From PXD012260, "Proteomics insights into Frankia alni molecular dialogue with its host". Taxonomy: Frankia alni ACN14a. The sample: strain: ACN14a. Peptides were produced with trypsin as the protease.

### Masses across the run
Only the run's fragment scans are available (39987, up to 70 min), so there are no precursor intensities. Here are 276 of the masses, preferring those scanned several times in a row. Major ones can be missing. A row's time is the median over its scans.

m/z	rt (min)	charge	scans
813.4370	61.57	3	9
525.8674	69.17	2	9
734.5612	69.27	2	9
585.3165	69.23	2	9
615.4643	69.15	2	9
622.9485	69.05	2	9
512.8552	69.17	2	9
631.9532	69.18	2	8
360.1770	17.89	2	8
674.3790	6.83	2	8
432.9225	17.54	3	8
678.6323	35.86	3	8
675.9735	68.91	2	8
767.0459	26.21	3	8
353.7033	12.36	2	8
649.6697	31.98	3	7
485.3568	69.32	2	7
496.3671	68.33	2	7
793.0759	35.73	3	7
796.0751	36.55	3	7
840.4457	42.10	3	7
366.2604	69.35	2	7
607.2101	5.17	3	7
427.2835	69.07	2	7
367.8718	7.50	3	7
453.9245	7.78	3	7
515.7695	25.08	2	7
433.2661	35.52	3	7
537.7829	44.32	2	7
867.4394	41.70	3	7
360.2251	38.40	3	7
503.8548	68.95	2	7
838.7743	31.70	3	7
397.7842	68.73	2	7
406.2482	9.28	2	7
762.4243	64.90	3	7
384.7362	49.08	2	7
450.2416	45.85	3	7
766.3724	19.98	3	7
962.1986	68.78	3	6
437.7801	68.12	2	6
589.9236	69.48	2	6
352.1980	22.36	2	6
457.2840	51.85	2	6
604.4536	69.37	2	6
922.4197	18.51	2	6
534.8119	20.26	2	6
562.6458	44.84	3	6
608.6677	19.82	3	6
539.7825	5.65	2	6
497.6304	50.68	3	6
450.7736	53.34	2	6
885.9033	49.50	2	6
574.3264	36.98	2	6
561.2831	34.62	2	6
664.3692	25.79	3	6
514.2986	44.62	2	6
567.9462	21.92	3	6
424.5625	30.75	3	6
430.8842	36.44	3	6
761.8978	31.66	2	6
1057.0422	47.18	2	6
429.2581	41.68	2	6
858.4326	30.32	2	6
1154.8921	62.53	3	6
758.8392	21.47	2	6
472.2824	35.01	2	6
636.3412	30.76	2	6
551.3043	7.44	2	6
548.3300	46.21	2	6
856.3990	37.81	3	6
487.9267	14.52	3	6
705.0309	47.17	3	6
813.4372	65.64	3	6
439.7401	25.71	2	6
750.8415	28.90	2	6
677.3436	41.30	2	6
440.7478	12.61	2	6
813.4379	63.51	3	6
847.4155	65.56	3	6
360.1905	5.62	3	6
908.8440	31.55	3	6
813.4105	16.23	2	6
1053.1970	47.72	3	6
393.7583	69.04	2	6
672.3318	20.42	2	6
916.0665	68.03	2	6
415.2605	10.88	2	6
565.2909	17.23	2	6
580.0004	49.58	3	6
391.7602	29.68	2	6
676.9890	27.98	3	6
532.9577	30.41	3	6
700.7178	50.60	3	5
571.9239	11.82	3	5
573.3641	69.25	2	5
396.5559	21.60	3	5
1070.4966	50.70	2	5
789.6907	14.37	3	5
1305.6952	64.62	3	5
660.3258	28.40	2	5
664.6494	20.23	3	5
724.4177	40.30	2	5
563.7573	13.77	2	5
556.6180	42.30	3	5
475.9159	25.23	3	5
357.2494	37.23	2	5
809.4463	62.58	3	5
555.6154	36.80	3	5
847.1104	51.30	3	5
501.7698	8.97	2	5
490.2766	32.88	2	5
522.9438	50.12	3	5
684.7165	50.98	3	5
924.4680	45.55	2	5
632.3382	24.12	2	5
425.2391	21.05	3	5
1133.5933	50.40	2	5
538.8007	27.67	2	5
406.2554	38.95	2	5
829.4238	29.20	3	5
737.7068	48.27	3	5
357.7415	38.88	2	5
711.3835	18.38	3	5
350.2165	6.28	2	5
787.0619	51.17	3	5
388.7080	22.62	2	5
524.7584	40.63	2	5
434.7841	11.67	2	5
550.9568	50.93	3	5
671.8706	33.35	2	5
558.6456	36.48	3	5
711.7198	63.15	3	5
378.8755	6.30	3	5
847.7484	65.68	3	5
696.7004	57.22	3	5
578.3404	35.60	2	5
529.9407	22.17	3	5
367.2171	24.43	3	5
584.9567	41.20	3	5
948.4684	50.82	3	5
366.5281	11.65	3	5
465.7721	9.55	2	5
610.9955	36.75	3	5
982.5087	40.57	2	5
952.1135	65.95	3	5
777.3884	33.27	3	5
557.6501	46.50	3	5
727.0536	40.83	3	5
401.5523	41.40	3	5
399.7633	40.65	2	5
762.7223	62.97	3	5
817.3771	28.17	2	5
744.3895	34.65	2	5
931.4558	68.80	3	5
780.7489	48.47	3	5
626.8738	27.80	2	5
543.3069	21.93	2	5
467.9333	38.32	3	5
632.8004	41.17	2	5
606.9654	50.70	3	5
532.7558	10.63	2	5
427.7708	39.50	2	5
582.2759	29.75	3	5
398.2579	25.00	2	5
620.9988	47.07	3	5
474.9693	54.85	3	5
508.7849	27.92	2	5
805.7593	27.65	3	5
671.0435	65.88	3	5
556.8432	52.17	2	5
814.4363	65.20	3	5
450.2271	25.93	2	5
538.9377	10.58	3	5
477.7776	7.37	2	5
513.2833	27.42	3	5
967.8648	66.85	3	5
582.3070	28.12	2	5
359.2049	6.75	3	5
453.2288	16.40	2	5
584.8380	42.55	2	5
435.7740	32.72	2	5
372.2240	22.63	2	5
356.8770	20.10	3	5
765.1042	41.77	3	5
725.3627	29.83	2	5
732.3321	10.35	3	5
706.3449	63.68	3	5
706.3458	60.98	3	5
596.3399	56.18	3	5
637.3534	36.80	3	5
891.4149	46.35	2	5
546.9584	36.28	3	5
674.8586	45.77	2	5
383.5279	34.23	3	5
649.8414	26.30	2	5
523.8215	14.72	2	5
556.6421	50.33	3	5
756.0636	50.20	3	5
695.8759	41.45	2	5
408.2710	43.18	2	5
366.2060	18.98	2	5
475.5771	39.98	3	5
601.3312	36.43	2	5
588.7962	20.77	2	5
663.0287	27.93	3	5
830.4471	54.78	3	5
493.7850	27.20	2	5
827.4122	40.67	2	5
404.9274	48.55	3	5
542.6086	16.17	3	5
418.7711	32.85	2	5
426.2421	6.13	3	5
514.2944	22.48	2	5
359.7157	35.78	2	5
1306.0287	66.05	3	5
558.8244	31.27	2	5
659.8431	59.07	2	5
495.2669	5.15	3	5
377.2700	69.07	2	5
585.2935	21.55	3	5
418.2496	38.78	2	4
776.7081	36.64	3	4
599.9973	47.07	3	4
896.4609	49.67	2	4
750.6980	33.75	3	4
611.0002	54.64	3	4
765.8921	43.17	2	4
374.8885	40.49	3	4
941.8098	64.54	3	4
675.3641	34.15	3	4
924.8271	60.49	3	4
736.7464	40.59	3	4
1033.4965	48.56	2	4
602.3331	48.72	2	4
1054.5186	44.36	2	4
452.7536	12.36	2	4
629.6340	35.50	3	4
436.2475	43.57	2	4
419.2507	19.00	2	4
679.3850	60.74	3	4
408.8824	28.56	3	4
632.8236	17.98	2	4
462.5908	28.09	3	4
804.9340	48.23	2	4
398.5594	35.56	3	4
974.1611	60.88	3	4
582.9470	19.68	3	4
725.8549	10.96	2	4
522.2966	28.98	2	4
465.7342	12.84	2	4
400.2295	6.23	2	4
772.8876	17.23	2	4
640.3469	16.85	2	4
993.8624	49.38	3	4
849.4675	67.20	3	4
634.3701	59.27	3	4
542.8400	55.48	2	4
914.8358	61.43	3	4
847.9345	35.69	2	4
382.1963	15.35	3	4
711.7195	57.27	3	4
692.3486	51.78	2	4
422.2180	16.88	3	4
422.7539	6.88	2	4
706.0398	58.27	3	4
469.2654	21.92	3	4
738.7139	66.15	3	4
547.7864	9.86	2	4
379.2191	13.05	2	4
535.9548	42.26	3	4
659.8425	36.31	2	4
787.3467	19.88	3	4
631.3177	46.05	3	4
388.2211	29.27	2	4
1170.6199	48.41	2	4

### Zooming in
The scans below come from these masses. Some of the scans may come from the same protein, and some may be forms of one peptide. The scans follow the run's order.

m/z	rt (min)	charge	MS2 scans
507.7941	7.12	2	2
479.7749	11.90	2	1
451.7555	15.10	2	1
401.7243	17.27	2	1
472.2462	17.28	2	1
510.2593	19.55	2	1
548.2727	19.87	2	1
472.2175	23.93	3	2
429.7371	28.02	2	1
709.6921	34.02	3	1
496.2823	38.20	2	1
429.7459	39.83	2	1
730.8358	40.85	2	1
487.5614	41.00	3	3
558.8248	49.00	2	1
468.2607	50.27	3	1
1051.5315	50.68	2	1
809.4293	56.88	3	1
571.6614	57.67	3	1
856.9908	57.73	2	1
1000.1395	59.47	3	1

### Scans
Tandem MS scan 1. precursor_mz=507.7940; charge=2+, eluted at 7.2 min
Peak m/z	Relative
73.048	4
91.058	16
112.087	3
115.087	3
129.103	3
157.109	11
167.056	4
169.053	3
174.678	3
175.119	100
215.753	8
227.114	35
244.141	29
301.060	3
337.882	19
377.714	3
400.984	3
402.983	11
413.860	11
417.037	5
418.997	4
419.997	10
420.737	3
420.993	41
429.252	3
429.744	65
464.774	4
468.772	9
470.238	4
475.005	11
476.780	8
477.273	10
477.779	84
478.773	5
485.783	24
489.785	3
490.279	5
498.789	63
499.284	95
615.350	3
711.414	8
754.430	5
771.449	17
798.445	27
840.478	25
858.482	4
Fragment assignments: 175.119 y1, 771.449 y6, 244.141 b2, 470.238 b4, 840.478 b7, 420.737 b7++, 157.109 y1-H2O, 754.430 y6-NH3, 377.714 y6-NH3++, 227.114 b2-NH3, 498.789 precursor-H2O++, 499.284 precursor-NH3++, 112.087 imm R-NH3
Best hit: SRPELTRR
Assignment confidence: uncertain

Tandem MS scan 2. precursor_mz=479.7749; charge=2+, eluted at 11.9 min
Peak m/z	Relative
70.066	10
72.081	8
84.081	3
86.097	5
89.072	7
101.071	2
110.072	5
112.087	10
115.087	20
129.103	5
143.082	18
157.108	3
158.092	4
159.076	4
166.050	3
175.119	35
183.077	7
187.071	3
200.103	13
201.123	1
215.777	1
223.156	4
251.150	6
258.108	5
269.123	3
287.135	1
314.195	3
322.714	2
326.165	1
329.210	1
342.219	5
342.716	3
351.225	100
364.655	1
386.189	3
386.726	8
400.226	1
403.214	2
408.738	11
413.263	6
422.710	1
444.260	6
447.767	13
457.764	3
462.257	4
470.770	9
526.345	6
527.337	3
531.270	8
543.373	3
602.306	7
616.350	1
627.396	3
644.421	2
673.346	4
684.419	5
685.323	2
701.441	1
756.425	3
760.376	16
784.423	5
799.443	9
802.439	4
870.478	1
Fragment assignments: 175.119 y1, 543.373 y4, 644.421 y5, 322.714 y5++, 701.441 y6, 351.225 y6++, 408.738 y7++, 444.260 y8++, 143.082 b2, 258.108 b3, 157.108 y1-H2O, 158.092 y1-NH3, 314.195 y2-NH3, 413.263 y3-NH3, 526.345 y4-NH3, 627.396 y5-NH3, 684.419 y6-NH3, 342.219 y6-H2O++, 799.443 y7-NH3, 400.226 y7-NH3++, 870.478 y8-NH3, 115.087 a2, 470.770 precursor-H2O++, 159.076 int(GT), 187.071 int(AD), 72.081 imm V, 86.097 imm L/I, 112.087 imm R-NH3
Best hit: AADGTLVRR
Assignment confidence: secure
From: Uncharacterized protein (FRAAL0963, Q0RS36)

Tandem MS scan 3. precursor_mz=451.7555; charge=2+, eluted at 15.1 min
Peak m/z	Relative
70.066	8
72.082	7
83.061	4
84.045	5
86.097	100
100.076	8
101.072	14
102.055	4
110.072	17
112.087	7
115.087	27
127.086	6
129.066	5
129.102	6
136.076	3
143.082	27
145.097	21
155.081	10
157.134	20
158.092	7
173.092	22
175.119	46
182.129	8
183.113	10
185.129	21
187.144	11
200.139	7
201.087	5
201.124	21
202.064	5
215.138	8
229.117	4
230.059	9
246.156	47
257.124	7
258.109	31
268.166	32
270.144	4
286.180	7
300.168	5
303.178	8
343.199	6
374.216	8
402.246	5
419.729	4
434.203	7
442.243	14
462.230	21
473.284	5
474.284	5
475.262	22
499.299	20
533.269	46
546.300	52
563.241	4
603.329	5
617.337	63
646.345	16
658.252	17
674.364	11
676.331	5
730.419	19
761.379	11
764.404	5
Fragment assignments: 175.119 y1, 303.178 y2, 374.216 y3, 475.262 y4, 546.300 y5, 617.337 y6, 730.419 y7, 173.092 b2, 286.180 b3, 158.092 y1-NH3, 300.168 y6-H2O++, 155.081 b2-H2O, 268.166 b3-H2O, 145.097 a2, 157.134 int(LA-CO), 185.129 int(LA), 187.144 int(TL-CO), 215.138 int(TL), 84.045 imm Q-NH3, 86.097 imm L/I, 101.072 imm Q, 112.087 imm R-NH3
Best hit: ATLAATAQR
Assignment confidence: secure
From: Uncharacterized protein (FRAAL0963, Q0RS36)
Probable second peptide in the scan: AADIASAER [z=2] - 143.082 b2, 258.109 b3, 462.230 y4, 533.269 y5, 761.379 y7

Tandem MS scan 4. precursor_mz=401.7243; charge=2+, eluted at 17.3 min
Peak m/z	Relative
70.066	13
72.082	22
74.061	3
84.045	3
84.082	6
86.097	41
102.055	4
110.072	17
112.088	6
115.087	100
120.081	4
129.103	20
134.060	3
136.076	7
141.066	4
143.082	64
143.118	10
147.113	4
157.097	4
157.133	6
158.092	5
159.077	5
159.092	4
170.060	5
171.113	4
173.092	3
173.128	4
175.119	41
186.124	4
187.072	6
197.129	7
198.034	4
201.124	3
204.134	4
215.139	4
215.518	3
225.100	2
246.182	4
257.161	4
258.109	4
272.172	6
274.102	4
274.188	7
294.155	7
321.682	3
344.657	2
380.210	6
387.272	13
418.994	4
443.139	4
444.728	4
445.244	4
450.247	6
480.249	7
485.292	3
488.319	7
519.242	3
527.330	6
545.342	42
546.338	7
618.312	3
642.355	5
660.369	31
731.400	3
Relative to scan 2, this peptide measures about 156.10 Da lighter. Recurring here: that scan's b2, b3 and y1. Moved by the same mass: that scan's y4 to 387.272 (y3 here), y5 to 488.319 (y4 here), y6 to 545.342 (y5 here).
Fragment assignments: 175.119 y1, 274.188 y2, 387.272 y3, 488.319 y4, 545.342 y5, 660.369 y6, 731.400 y7, 143.082 b2, 258.109 b3, 158.092 y1-NH3, 257.161 y2-NH3, 527.330 y5-H2O, 642.355 y6-H2O, 321.682 y6-H2O++, 115.087 a2, 141.066 int(GT-H2O), 159.077 int(GT), 187.072 int(AD), 197.129 int(TL-H2O), 215.139 int(TL), 274.102 int(DGT), 72.082 imm V, 74.061 imm T, 86.097 imm L/I, 112.088 imm R-NH3
Best hit: AADGTLVR
Assignment confidence: secure
From: Uncharacterized protein (FRAAL0963, Q0RS36)

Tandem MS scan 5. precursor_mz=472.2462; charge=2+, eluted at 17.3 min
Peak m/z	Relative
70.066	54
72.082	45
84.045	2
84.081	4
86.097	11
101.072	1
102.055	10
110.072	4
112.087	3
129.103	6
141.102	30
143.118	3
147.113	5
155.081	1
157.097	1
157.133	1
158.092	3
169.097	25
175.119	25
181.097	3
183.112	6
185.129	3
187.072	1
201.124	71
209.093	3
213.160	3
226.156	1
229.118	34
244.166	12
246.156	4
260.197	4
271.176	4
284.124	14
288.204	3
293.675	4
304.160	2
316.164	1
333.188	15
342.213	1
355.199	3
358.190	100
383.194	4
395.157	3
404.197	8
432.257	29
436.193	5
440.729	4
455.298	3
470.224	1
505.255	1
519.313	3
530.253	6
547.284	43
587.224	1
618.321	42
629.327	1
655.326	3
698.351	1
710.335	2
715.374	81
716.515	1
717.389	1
Fragment assignments: 175.119 y1, 246.156 y2, 333.188 y3, 432.257 y4, 547.284 y5, 618.321 y6, 715.374 y7, 358.190 y7++, 229.118 b2, 158.092 y1-NH3, 316.164 y3-NH3, 530.253 y5-NH3, 698.351 y7-NH3, 201.124 a2, 141.102 int(PA-CO), 169.097 int(PA), 187.072 int(AD), 284.124 int(PAD), 383.194 int(PADV), 470.224 int(PADVS), 70.066 imm P, 72.082 imm V, 84.045 imm E-H2O, 102.055 imm E, 112.087 imm R-NH3
Best hit: VEPADVSAR
Assignment confidence: secure
From: Uncharacterized protein (FRAAL0963, Q0RS36)

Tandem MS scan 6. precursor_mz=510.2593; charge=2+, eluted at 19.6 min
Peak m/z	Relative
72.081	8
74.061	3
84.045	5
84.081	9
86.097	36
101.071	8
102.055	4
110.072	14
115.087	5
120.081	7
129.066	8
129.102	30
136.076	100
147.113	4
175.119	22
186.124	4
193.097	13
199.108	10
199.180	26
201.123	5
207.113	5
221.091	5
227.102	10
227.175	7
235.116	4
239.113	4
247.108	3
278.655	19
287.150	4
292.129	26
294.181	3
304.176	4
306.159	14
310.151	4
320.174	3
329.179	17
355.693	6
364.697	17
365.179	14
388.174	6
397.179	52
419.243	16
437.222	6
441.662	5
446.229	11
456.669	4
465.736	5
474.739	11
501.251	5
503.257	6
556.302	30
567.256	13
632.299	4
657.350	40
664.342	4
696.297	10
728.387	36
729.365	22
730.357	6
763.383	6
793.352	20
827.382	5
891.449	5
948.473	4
Fragment assignments: 175.119 y1, 306.159 y2, 419.243 y3, 556.302 y4, 278.655 y4++, 657.350 y5, 329.179 y5++, 728.387 y6, 364.697 y6++, 891.449 y7, 446.229 y7++, 948.473 y8, 474.739 y8++, 129.066 b2, 292.129 b3, 320.174 y5-H2O++, 355.693 y6-H2O++, 437.222 y7-H2O++, 465.736 y8-H2O++, 827.382 b8-H2O, 101.071 a2, 501.251 precursor-H2O++, 193.097 int(GY-CO), 221.091 int(GY), 239.113 int(TH), 310.151 int(ATH), 74.061 imm T, 86.097 imm L/I, 110.072 imm H, 136.076 imm Y
Best hit: AGYATHIMR
Assignment confidence: secure
From: Succinate dehydrogenase cytochrome B subunit (sdhC, Q0RE28)

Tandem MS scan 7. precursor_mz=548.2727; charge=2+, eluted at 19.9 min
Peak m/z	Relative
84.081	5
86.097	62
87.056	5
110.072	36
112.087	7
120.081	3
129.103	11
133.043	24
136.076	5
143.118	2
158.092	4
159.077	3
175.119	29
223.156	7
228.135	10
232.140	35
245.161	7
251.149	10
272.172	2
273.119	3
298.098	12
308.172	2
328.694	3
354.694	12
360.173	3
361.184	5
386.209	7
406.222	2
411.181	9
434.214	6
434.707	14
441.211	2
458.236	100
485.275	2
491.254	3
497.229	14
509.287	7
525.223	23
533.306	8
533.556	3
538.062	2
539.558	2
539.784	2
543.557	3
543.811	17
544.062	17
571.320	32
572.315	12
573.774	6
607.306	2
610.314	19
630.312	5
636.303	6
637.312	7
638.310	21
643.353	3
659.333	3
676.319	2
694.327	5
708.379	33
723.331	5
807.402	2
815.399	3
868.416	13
Fragment assignments: 175.119 y1, 232.140 y2, 361.184 y3, 458.236 y4, 571.320 y5, 708.379 y6, 354.694 y6++, 868.416 y7, 434.707 y7++, 491.254 y8++, 228.135 b3, 525.223 b5, 638.310 b6, 158.092 y1-NH3, 441.211 y4-NH3, 87.056 a2, 497.229 a5, 610.314 a6, 223.156 int(HI-CO), 251.149 int(HI), 298.098 int(C(cam)H), 411.181 int(LC(cam)H), 86.097 imm L/I, 110.072 imm H, 112.087 imm R-NH3, 133.043 imm C(cam)
Best hit: GGLC(cam)HIPEGR
Assignment confidence: secure
From: High-affinity branched-chain amino acid transport protein (ABC superfamily, atp_bind) (livF, Q0RKF4)

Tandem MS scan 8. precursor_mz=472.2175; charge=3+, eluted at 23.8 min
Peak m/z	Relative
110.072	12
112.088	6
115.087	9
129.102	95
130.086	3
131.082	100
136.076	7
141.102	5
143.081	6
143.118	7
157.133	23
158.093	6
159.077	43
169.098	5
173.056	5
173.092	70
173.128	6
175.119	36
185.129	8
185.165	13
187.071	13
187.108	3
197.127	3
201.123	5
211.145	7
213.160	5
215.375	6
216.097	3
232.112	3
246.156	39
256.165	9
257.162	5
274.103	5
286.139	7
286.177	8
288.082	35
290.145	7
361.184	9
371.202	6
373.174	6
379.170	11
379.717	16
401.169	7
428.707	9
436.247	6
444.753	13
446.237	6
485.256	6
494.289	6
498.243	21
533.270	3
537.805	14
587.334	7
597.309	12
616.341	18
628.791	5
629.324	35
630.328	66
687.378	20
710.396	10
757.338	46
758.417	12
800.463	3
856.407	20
Fragment assignments: 175.119 y1, 246.156 y2, 361.184 y3, 498.243 y4, 597.309 y5, 757.338 y6, 379.170 y6++, 856.407 y7, 428.707 y7++, 485.256 y8++, 628.791 y11++, 159.077 b2, 274.103 b3, 158.093 y1-NH3, 131.082 a2, 286.139 int(GDL), 288.082 int(DGD), 401.169 int(DGDL), 110.072 imm H, 112.088 imm R-NH3
Best hit: SADGDLVC(cam)VHDAR
Assignment confidence: secure
From: GP-PDE domain-containing protein (FRAAL5997, Q0RD52)

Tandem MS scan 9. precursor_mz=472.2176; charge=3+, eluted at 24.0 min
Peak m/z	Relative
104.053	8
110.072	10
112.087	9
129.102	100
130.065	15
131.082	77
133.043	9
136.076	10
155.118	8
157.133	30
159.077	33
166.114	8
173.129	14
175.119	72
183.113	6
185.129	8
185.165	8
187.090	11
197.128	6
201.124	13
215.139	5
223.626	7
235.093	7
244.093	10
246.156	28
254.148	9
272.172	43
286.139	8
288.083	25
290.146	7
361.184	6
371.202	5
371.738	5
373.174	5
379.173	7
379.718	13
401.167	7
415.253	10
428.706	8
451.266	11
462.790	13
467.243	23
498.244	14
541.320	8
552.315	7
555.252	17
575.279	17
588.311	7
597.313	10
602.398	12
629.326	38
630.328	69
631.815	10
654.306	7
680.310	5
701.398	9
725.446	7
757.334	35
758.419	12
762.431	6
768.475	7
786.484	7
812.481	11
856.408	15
Same precursor as scan 8 and at about the same time. The peaks in common include that scan's y2, y3, y4, y5, y6, y6++, y7 and y7++.
Fragment assignments: 175.119 y1, 246.156 y2, 361.184 y3, 498.244 y4, 597.313 y5, 757.334 y6, 379.173 y6++, 856.408 y7, 428.706 y7++, 159.077 b2, 131.082 a2, 244.093 int(ADG), 286.139 int(GDL), 288.083 int(DGD), 401.167 int(DGDL), 110.072 imm H, 112.087 imm R-NH3, 133.043 imm C(cam)
Best hit: SADGDLVC(cam)VHDAR
Assignment confidence: secure
From: GP-PDE domain-containing protein (FRAAL5997, Q0RD52)

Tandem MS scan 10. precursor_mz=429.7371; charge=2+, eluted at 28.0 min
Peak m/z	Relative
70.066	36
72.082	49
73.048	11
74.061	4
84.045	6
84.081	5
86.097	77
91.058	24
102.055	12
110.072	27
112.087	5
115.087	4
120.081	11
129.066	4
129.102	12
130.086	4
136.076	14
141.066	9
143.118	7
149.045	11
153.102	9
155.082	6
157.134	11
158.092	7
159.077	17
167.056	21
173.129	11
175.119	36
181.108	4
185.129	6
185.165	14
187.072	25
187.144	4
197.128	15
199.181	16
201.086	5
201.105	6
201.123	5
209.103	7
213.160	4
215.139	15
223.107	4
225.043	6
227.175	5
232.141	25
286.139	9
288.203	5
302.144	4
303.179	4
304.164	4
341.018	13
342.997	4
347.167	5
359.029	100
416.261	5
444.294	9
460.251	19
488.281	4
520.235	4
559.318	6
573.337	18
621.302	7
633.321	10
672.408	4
Fragment assignments: 175.119 y1, 232.141 y2, 347.167 y3, 460.251 y4, 573.337 y5, 672.408 y6, 187.072 b2, 286.139 b3, 158.092 y1-NH3, 159.077 a2, 72.082 imm V, 84.045 imm E-H2O, 86.097 imm L/I, 102.055 imm E, 112.087 imm R-NH3
Best hit: GEVILDGR
Assignment confidence: secure
From: High-affinity branched-chain amino acid transport protein (ABC superfamily, atp_bind) (livF, Q0RKF4)

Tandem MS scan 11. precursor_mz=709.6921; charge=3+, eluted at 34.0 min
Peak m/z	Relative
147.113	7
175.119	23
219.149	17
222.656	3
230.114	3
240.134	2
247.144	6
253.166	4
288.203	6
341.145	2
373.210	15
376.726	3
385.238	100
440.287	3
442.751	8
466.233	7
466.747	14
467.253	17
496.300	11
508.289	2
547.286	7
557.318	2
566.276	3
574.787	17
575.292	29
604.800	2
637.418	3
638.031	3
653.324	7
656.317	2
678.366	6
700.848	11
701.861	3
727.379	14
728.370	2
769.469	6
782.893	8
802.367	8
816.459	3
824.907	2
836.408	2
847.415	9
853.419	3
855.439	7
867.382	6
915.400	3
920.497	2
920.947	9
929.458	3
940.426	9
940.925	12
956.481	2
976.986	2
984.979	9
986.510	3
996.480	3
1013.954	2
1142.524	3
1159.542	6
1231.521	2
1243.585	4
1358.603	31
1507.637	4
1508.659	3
Fragment assignments: 175.119 y1, 222.656 y3++, 769.469 y6, 385.238 y6++, 442.751 y7++, 1159.542 y9, 700.848 y12++, 836.408 y15++, 929.458 y17++, 727.379 b7, 855.439 b9, 1243.585 b12, 1358.603 b13, 976.986 b18++, 376.726 y6-NH3++, 1142.524 y9-NH3, 253.166 b2-NH3
Best hit: LRDAGVDGAIC(cam)DDPVEIRR
Assignment confidence: secure
From: GP-PDE domain-containing protein (FRAAL5997, Q0RD52)

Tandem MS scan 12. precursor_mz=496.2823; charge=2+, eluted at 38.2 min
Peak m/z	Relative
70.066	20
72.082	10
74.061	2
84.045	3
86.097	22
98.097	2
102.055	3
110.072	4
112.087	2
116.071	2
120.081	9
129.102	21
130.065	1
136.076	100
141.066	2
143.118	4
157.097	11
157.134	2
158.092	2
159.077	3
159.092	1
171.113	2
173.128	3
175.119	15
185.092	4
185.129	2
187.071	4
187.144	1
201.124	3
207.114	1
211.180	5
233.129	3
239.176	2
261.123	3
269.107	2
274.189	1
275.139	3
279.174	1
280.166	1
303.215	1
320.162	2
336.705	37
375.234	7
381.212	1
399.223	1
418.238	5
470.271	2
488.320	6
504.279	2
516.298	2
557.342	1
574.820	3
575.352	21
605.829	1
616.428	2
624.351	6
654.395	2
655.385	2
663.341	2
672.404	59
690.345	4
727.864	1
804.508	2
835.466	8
Fragment assignments: 175.119 y1, 274.189 y2, 375.234 y3, 488.320 y4, 575.352 y5, 672.404 y6, 336.705 y6++, 835.466 y7, 418.238 y7++, 157.097 b2, 320.162 b3, 158.092 y1-NH3, 557.342 y5-H2O, 279.174 y5-H2O++, 654.395 y6-H2O, 655.385 y6-NH3, 129.102 a2, 173.128 int(SL-CO), 185.092 int(PS), 201.124 int(SL), 233.129 int(YP-CO), 261.123 int(YP), 399.223 int(PSLT), 70.066 imm P, 72.082 imm V, 74.061 imm T, 86.097 imm L/I, 112.087 imm R-NH3, 136.076 imm Y
Best hit: GVYPSLTVR
Assignment confidence: secure
From: High-affinity branched-chain amino acid transport protein (ABC superfamily, atp_bind) (livF, Q0RKF4)

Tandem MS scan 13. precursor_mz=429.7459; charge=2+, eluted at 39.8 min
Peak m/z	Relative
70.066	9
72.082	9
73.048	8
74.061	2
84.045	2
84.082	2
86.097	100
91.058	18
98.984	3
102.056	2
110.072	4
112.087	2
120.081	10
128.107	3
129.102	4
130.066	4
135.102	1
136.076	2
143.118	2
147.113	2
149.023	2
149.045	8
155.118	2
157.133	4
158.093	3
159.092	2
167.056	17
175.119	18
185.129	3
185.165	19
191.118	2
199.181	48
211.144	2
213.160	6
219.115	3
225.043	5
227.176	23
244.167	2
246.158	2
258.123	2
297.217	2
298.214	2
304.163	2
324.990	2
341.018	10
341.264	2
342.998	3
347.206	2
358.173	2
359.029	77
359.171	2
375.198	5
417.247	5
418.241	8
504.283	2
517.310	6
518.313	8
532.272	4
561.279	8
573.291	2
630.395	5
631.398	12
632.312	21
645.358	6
Fragment assignments: 175.119 y1, 304.163 y2, 375.198 y3, 561.279 y4, 632.312 y5, 227.176 b2, 298.214 b3, 158.093 y1-NH3, 358.173 y3-NH3, 199.181 a2, 157.133 int(LA-CO), 185.129 int(LA), 258.123 int(AW), 84.045 imm E-H2O, 86.097 imm L/I, 102.056 imm E, 112.087 imm R-NH3, 159.092 imm W
Best hit: LLAWAER
Assignment confidence: secure
From: GCN5-related N-acetyltransferase (FRAAL4485, Q0RHA4)
Probable second peptide in the scan: LLLVAATR [z=2] - 347.206 y3, 418.241 y4, 517.310 y5, 630.395 y6

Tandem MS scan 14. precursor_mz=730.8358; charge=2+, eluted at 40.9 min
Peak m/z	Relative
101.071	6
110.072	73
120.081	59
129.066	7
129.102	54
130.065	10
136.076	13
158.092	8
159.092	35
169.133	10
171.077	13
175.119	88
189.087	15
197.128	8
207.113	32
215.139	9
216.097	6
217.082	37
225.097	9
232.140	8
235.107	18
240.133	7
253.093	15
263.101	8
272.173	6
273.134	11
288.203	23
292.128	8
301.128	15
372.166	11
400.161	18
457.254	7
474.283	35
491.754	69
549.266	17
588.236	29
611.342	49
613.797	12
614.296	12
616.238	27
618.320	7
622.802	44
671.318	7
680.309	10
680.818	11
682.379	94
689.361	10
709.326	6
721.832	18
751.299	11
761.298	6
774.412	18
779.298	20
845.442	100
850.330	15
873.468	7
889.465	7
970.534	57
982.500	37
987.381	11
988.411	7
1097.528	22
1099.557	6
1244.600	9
Fragment assignments: 175.119 y1, 288.203 y2, 474.283 y3, 611.342 y4, 682.379 y5, 845.442 y6, 982.500 y7, 491.754 y7++, 1097.528 y8, 549.266 y8++, 1244.600 y9, 622.802 y9++, 680.309 y10++, 217.082 b2, 616.238 b5, 779.298 b6, 850.330 b7, 158.092 y1-NH3, 457.254 y3-NH3, 613.797 y9-H2O++, 189.087 a2, 721.832 precursor-H2O++, 207.113 int(YA-CO), 225.097 int(DH-CO), 235.107 int(YA), 253.093 int(DH), 263.101 int(DF), 273.134 int(HY-CO), 301.128 int(HY), 372.166 int(HYA), 400.161 int(FDH), 110.072 imm H, 120.081 imm F, 136.076 imm Y, 159.092 imm W, 614.296 y9-H2O++ isotope
Best hit: TDFDHYAHWLR
Assignment confidence: secure
From: Succinate dehydrogenase cytochrome B subunit (sdhC, Q0RE28)

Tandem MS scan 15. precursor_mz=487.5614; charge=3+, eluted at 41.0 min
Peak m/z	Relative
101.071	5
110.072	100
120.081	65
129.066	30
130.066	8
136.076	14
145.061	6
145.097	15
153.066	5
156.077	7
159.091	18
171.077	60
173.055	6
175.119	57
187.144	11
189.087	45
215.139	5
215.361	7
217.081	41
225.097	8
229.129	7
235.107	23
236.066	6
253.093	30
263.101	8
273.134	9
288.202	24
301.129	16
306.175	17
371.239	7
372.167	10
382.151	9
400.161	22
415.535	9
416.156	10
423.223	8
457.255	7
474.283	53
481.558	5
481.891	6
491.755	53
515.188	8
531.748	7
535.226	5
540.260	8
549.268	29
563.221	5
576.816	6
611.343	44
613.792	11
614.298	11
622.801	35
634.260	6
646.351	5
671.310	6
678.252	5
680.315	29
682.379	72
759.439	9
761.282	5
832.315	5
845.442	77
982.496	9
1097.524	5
Same neutral mass as scan 14, in a different charge state and at about the same time. Shared peaks include that scan's y5, y6, y7, y7++, y8, y8++, y9++ and y10++.
Fragment assignments: 175.119 y1, 288.202 y2, 474.283 y3, 611.343 y4, 306.175 y4++, 682.379 y5, 845.442 y6, 423.223 y6++, 982.496 y7, 491.755 y7++, 1097.524 y8, 549.268 y8++, 622.801 y9++, 415.535 y9+++, 680.315 y10++, 217.081 b2, 457.255 y3-NH3, 229.129 y3-NH3++, 540.260 y8-H2O++, 613.792 y9-H2O++, 671.310 y10-H2O++, 761.282 b6-H2O, 189.087 a2, 481.558 precursor-H2O+++, 481.891 precursor-NH3+++, 225.097 int(DH-CO), 235.107 int(YA), 253.093 int(DH), 263.101 int(DF), 273.134 int(HY-CO), 301.129 int(HY), 372.167 int(HYA), 400.161 int(FDH), 416.156 int(DHY), 515.188 int(DFDH), 563.221 int(FDHY), 110.072 imm H, 120.081 imm F, 136.076 imm Y, 159.091 imm W, 614.298 y9-H2O++ isotope
Best hit: TDFDHYAHWLR
Assignment confidence: secure
From: Succinate dehydrogenase cytochrome B subunit (sdhC, Q0RE28)

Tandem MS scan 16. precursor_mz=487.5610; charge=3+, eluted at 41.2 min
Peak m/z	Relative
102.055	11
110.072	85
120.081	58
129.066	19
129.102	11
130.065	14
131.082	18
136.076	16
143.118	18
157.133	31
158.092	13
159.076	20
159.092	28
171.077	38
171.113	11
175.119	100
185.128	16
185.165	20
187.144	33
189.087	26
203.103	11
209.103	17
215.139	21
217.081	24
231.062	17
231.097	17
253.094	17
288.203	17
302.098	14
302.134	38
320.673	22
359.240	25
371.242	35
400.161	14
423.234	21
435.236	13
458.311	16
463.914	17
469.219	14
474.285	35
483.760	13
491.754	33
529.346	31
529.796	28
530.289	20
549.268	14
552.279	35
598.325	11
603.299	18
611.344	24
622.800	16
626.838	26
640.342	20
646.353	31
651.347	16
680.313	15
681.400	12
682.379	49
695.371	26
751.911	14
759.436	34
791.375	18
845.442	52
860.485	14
Same precursor as scan 15 and at about the same time. Shared peaks include that scan's y3, y4, y5, y6, y7++, y8++, y9++ and y10++.
Fragment assignments: 175.119 y1, 288.203 y2, 474.285 y3, 611.344 y4, 682.379 y5, 845.442 y6, 491.754 y7++, 549.268 y8++, 622.800 y9++, 680.313 y10++, 217.081 b2, 158.092 y1-NH3, 189.087 a2, 400.161 int(FDH), 110.072 imm H, 120.081 imm F, 136.076 imm Y, 159.092 imm W
Best hit: TDFDHYAHWLR
Assignment confidence: secure
From: Succinate dehydrogenase cytochrome B subunit (sdhC, Q0RE28)

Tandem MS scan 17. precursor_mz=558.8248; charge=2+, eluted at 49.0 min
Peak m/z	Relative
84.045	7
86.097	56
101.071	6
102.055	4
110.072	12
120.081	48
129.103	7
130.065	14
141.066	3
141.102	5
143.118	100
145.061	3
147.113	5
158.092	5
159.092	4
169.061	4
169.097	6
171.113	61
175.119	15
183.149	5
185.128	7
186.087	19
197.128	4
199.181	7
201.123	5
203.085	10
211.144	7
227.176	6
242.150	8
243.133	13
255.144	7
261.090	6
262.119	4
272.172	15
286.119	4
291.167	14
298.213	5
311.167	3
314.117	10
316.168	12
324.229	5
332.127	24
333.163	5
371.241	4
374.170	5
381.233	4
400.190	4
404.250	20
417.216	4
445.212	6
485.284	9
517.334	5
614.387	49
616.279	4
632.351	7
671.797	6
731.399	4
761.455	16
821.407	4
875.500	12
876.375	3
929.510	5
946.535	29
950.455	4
Fragment assignments: 147.113 y1, 291.167 y3, 404.250 y4, 517.334 y5, 614.387 y6, 761.455 y7, 381.233 y7++, 875.500 y8, 946.535 y9, 171.113 b2, 242.150 b3, 129.103 y1-H2O, 929.510 y9-NH3, 143.118 a2, 145.061 int(GS), 158.092 int(AN-CO), 183.149 int(PI-CO), 186.087 int(AN), 199.181 int(IL-CO), 211.144 int(PI), 227.176 int(IL), 262.119 int(NF), 324.229 int(PIL), 86.097 imm L/I, 120.081 imm F
Best hit: AVANFPILGSK
Assignment confidence: secure
From: High-affinity branched-chain amino acid transport protein (ABC superfamily, atp_bind) (livF, Q0RKF4)

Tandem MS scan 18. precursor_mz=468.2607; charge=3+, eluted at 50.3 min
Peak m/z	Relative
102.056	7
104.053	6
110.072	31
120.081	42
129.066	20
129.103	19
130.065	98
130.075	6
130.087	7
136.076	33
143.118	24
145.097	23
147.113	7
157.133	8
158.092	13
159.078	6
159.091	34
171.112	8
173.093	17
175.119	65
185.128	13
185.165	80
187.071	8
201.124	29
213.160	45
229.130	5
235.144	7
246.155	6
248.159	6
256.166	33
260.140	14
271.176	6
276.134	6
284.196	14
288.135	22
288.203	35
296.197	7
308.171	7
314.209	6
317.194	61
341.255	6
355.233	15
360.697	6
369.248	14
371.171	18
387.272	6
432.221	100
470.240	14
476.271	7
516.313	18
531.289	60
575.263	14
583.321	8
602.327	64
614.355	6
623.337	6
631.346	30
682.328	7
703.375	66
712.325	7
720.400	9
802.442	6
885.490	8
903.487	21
Fragment assignments: 175.119 y1, 246.155 y2, 317.194 y3, 432.221 y4, 531.289 y5, 602.327 y6, 703.375 y7, 802.442 y8, 903.487 y9, 213.160 b2, 314.209 b3, 158.092 y1-NH3, 229.130 y2-NH3, 296.197 b3-H2O, 583.321 b5-H2O, 185.165 a2, 143.118 int(AV-CO), 145.097 int(TA-CO), 159.078 int(DA-CO), 171.112 int(AV), 173.093 int(TA), 187.071 int(DA), 201.124 int(VT), 260.140 int(TW-CO), 288.135 int(TW), 159.091 imm W
Best hit: LVTWTVTAVDAAR
Assignment confidence: secure
From: GP-PDE domain-containing protein (FRAAL5997, Q0RD52)

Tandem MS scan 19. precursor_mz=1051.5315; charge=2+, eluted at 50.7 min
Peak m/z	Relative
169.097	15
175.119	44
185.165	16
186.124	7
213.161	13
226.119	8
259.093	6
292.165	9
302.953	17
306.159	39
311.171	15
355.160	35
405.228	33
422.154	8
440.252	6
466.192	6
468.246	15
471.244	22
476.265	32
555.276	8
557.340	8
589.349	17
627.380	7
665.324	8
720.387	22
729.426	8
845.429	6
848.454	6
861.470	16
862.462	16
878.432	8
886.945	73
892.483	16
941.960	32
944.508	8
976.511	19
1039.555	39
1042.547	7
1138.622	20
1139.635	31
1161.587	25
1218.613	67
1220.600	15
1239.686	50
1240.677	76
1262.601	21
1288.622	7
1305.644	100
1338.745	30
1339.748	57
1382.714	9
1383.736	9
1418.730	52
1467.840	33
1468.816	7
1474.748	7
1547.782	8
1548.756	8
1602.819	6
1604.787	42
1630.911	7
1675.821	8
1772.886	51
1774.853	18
Fragment assignments: 175.119 y1, 306.159 y2, 405.228 y3, 476.265 y4, 589.349 y5, 720.387 y6, 848.454 y7, 976.511 y8, 1161.587 y10, 1218.613 y11, 1305.644 y12, 1418.730 y13, 1547.782 y14, 1604.787 y15, 1675.821 y16, 1772.886 y17, 886.945 y17++, 1288.622 y12-NH3, 878.432 y17-NH3++, 941.960 y18-H2O++, 311.171 b3-H2O, 665.324 b7-H2O, 169.097 int(PA), 226.119 int(QP), 355.160 int(PAGE), 468.246 int(PAGEL), 555.276 int(PAGELS)
Best hit: LSQPAGELSGGQQQMLAVMR isolated at M+1
Assignment confidence: secure
From: High-affinity branched-chain amino acid transport protein (ABC superfamily, atp_bind) (livF, Q0RKF4)

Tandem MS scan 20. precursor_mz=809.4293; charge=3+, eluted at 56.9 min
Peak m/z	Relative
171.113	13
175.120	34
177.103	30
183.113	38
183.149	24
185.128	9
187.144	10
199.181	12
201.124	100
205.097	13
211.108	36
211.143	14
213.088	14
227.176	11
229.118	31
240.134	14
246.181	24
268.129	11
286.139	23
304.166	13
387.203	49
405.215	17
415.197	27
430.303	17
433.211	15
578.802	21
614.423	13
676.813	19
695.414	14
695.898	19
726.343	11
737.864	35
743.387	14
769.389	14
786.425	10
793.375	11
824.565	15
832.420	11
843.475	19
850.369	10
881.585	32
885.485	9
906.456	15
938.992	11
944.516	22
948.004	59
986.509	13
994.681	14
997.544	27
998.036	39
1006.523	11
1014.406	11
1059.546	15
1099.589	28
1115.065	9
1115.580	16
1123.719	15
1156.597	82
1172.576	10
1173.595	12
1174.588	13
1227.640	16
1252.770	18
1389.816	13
Fragment assignments: 246.181 y2, 430.303 y4, 614.423 y6, 824.565 y8, 881.585 y9, 994.681 y10, 1123.719 y11, 1252.770 y12, 1389.816 y13, 695.414 y13++, 948.004 y18++, 997.544 y19++, 1099.589 y21++, 229.118 b2, 286.139 b3, 433.211 b4, 850.369 b16++, 938.992 y18-H2O++, 211.108 b2-H2O, 268.129 b3-H2O, 415.197 b4-H2O, 201.124 a2, 405.215 a4, 171.113 int(LG), 177.103 int(GF-CO), 183.149 int(PI-CO), 185.128 int(IA), 205.097 int(GF), 211.143 int(PI), 304.166 int(VGF)
Best hit: EVGFVGTSEMHEELGPIALAIVK
Assignment confidence: secure
From: Uncharacterized protein (FRAAL0963, Q0RS36)
Probable second peptide in the scan: TDWGPIVFGTQAPDTGNAEIIAR [z=3] - 175.120 y1, 769.389 b7, 843.475 y8, 944.516 y9, 1059.546 y10, 1156.597 y11, 1227.640 y12

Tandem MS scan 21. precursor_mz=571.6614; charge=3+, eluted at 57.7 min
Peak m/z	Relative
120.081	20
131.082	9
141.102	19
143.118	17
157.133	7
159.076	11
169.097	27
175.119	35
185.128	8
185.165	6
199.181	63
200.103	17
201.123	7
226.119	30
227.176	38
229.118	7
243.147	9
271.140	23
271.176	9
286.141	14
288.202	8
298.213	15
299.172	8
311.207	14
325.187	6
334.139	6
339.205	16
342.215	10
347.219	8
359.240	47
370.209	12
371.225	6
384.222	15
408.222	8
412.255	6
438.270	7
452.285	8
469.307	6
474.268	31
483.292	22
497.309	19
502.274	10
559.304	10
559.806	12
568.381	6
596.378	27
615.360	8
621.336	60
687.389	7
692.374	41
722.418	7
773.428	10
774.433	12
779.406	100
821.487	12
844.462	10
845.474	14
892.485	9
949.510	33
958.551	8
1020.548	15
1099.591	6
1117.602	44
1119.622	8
Fragment assignments: 175.119 y1, 288.202 y2, 359.240 y3, 474.268 y4, 621.336 y5, 692.374 y6, 779.406 y7, 892.485 y8, 949.510 y9, 1020.548 y10, 1117.602 y11, 559.304 y11++, 227.176 b2, 298.213 b3, 497.309 b6, 596.378 b7, 821.487 b10, 271.176 y2-NH3, 342.215 y3-NH3, 1099.591 y11-H2O, 199.181 a2, 568.381 a7, 131.082 int(SA-CO), 141.102 int(PA-CO), 157.133 int(LA-CO), 159.076 int(SA), 169.097 int(PA), 185.128 int(LA), 200.103 int(AAG), 201.123 int(LS), 226.119 int(PAG), 271.140 int(AAGA), 299.172 int(AGAV), 325.187 int(GAVP), 334.139 int(AFD), 339.205 int(AVPA), 120.081 imm F, 559.806 y11++ isotope
Best hit: LLAAGAVPAGLSAFDALR
Assignment confidence: secure
From: Uncharacterized protein (FRAAL0963, Q0RS36)
Probable second peptide in the scan: LDGIPASVLASALQQAR [z=3] - 229.118 b2, 286.141 b3, 502.274 y4, 615.360 y5, 773.428 y7, 844.462 y8

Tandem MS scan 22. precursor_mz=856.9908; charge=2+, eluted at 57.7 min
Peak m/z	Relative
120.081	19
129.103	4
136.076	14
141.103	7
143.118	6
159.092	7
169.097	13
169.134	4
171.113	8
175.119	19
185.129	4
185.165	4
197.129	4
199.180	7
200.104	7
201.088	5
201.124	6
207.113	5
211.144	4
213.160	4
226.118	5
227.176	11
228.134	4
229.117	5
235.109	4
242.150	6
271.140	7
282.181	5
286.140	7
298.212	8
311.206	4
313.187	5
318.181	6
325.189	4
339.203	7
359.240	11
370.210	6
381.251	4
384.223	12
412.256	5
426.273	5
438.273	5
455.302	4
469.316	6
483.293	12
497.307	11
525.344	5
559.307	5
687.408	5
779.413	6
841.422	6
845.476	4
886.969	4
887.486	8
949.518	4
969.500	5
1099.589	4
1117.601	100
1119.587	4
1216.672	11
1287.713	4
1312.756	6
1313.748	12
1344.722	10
The same neutral mass as scan 21, in a different charge state and at about the same time. Recurring here: scan 21's b3, b6, y1, y3, y7, y9, y11 and y11++.
Fragment assignments: 175.119 y1, 359.240 y3, 779.413 y7, 949.518 y9, 1117.601 y11, 559.307 y11++, 1216.672 y12, 1287.713 y13, 1344.722 y14, 227.176 b2, 298.212 b3, 426.273 b5, 497.307 b6, 1099.589 y11-H2O, 199.180 a2, 469.316 a6, 141.103 int(PA-CO), 143.118 int(AV-CO), 169.097 int(PA), 169.134 int(VP-CO), 171.113 int(AV), 185.129 int(LA), 197.129 int(VP), 200.104 int(AAG), 201.124 int(LS), 226.118 int(PAG), 228.134 int(GAV), 242.150 int(AGL), 271.140 int(AAGA), 313.187 int(LAAG), 325.189 int(GAVP), 339.203 int(AVPA), 120.081 imm F
Best hit: LLAAGAVPAGLSAFDALR
Assignment confidence: secure
From: Uncharacterized protein (FRAAL0963, Q0RS36)

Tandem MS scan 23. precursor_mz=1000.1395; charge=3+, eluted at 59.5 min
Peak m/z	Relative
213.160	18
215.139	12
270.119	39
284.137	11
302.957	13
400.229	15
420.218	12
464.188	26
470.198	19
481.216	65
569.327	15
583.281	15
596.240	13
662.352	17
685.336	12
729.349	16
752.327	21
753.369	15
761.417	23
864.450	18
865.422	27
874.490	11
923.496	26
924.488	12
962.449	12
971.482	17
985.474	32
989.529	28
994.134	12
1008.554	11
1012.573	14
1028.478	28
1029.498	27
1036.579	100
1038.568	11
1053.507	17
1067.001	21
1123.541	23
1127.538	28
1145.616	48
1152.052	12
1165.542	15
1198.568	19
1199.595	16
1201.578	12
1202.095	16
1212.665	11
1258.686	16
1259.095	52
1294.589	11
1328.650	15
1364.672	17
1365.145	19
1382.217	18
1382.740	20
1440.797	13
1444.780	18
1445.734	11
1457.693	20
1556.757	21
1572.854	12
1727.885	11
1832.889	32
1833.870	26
Fragment assignments: 270.119 y3, 481.216 y5, 596.240 y6, 752.327 y8, 865.422 y9, 1028.478 y10, 1165.542 y11, 583.281 y11++, 1294.589 y12, 213.160 b2, 1029.498 b9, 1199.595 b11, 1328.650 b12, 1457.693 b13, 729.349 b13++, 1556.757 b14, 1832.889 b16, 985.474 b17++, 1067.001 b18++, 1123.541 b19++, 1152.052 b20++, 1201.578 b21++, 1259.095 b22++, 1364.672 b24++, 464.188 y5-NH3, 994.134 precursor-NH3+++
Best hit: IVFDGRPEDVAEEVFEHYLGVDPNHGG isolated at M+1
Assignment confidence: secure
From: High-affinity branched-chain amino acid transport protein (ABC superfamily, atp_bind) (livF, Q0RKF4)

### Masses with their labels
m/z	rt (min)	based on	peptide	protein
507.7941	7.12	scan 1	SRPELTRR (uncertain)	-
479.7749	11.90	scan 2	AADGTLVRR	Uncharacterized protein (Q0RS36)
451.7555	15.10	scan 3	ATLAATAQR	Uncharacterized protein (Q0RS36)
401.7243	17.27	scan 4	AADGTLVR	Uncharacterized protein (Q0RS36)
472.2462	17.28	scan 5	VEPADVSAR	Uncharacterized protein (Q0RS36)
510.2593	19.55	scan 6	AGYATHIMR	sdhC
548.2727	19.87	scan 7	GGLC(cam)HIPEGR	livF
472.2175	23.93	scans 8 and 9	SADGDLVC(cam)VHDAR	GP-PDE domain-containing protein (Q0RD52)
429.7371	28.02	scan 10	GEVILDGR	livF
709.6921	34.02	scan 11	LRDAGVDGAIC(cam)DDPVEIRR	GP-PDE domain-containing protein (Q0RD52)
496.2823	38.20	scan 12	GVYPSLTVR	livF
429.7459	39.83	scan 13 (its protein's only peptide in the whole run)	LLAWAER	GCN5-related N-acetyltransferase (Q0RHA4) (rests on one peptide)
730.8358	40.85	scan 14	TDFDHYAHWLR	sdhC
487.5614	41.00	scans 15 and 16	TDFDHYAHWLR	sdhC
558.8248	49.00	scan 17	AVANFPILGSK	livF
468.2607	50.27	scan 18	LVTWTVTAVDAAR	GP-PDE domain-containing protein (Q0RD52)
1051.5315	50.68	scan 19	LSQPAGELSGGQQQMLAVMR isolated at M+1	livF
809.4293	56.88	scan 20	EVGFVGTSEMHEELGPIALAIVK	Uncharacterized protein (Q0RS36)
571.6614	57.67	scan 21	LLAAGAVPAGLSAFDALR	Uncharacterized protein (Q0RS36)
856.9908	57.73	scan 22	LLAAGAVPAGLSAFDALR	Uncharacterized protein (Q0RS36)
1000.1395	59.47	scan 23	IVFDGRPEDVAEEVFEHYLGVDPNHGG isolated at M+1	livF

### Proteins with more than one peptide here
- Scans 2, 3, 4, 5, 20, 21 and 22: 6 peptides of Uncharacterized protein (FRAAL0963, Q0RS36). These scans cover residues 116-124, 172-180, 192-218 and 294-316 of its 363 residues.
- Scans 6, 14, 15 and 16: 2 peptides of Succinate dehydrogenase cytochrome B subunit (sdhC, Q0RE28). These scans cover residues 40-50 and 104-112 of its 221 residues.
- Scans 7, 10, 12, 17, 19 and 23: 6 peptides of High-affinity branched-chain amino acid transport protein (ABC superfamily, atp_bind) (livF, Q0RKF4). These scans cover residues 76-83, 96-114, 133-163 and 228-254 of its 254 residues.
- Scans 8, 9, 11 and 18: 3 peptides of GP-PDE domain-containing protein (FRAAL5997, Q0RD52). These scans cover residues 19-31, 190-202 and 204-222 of its 272 residues.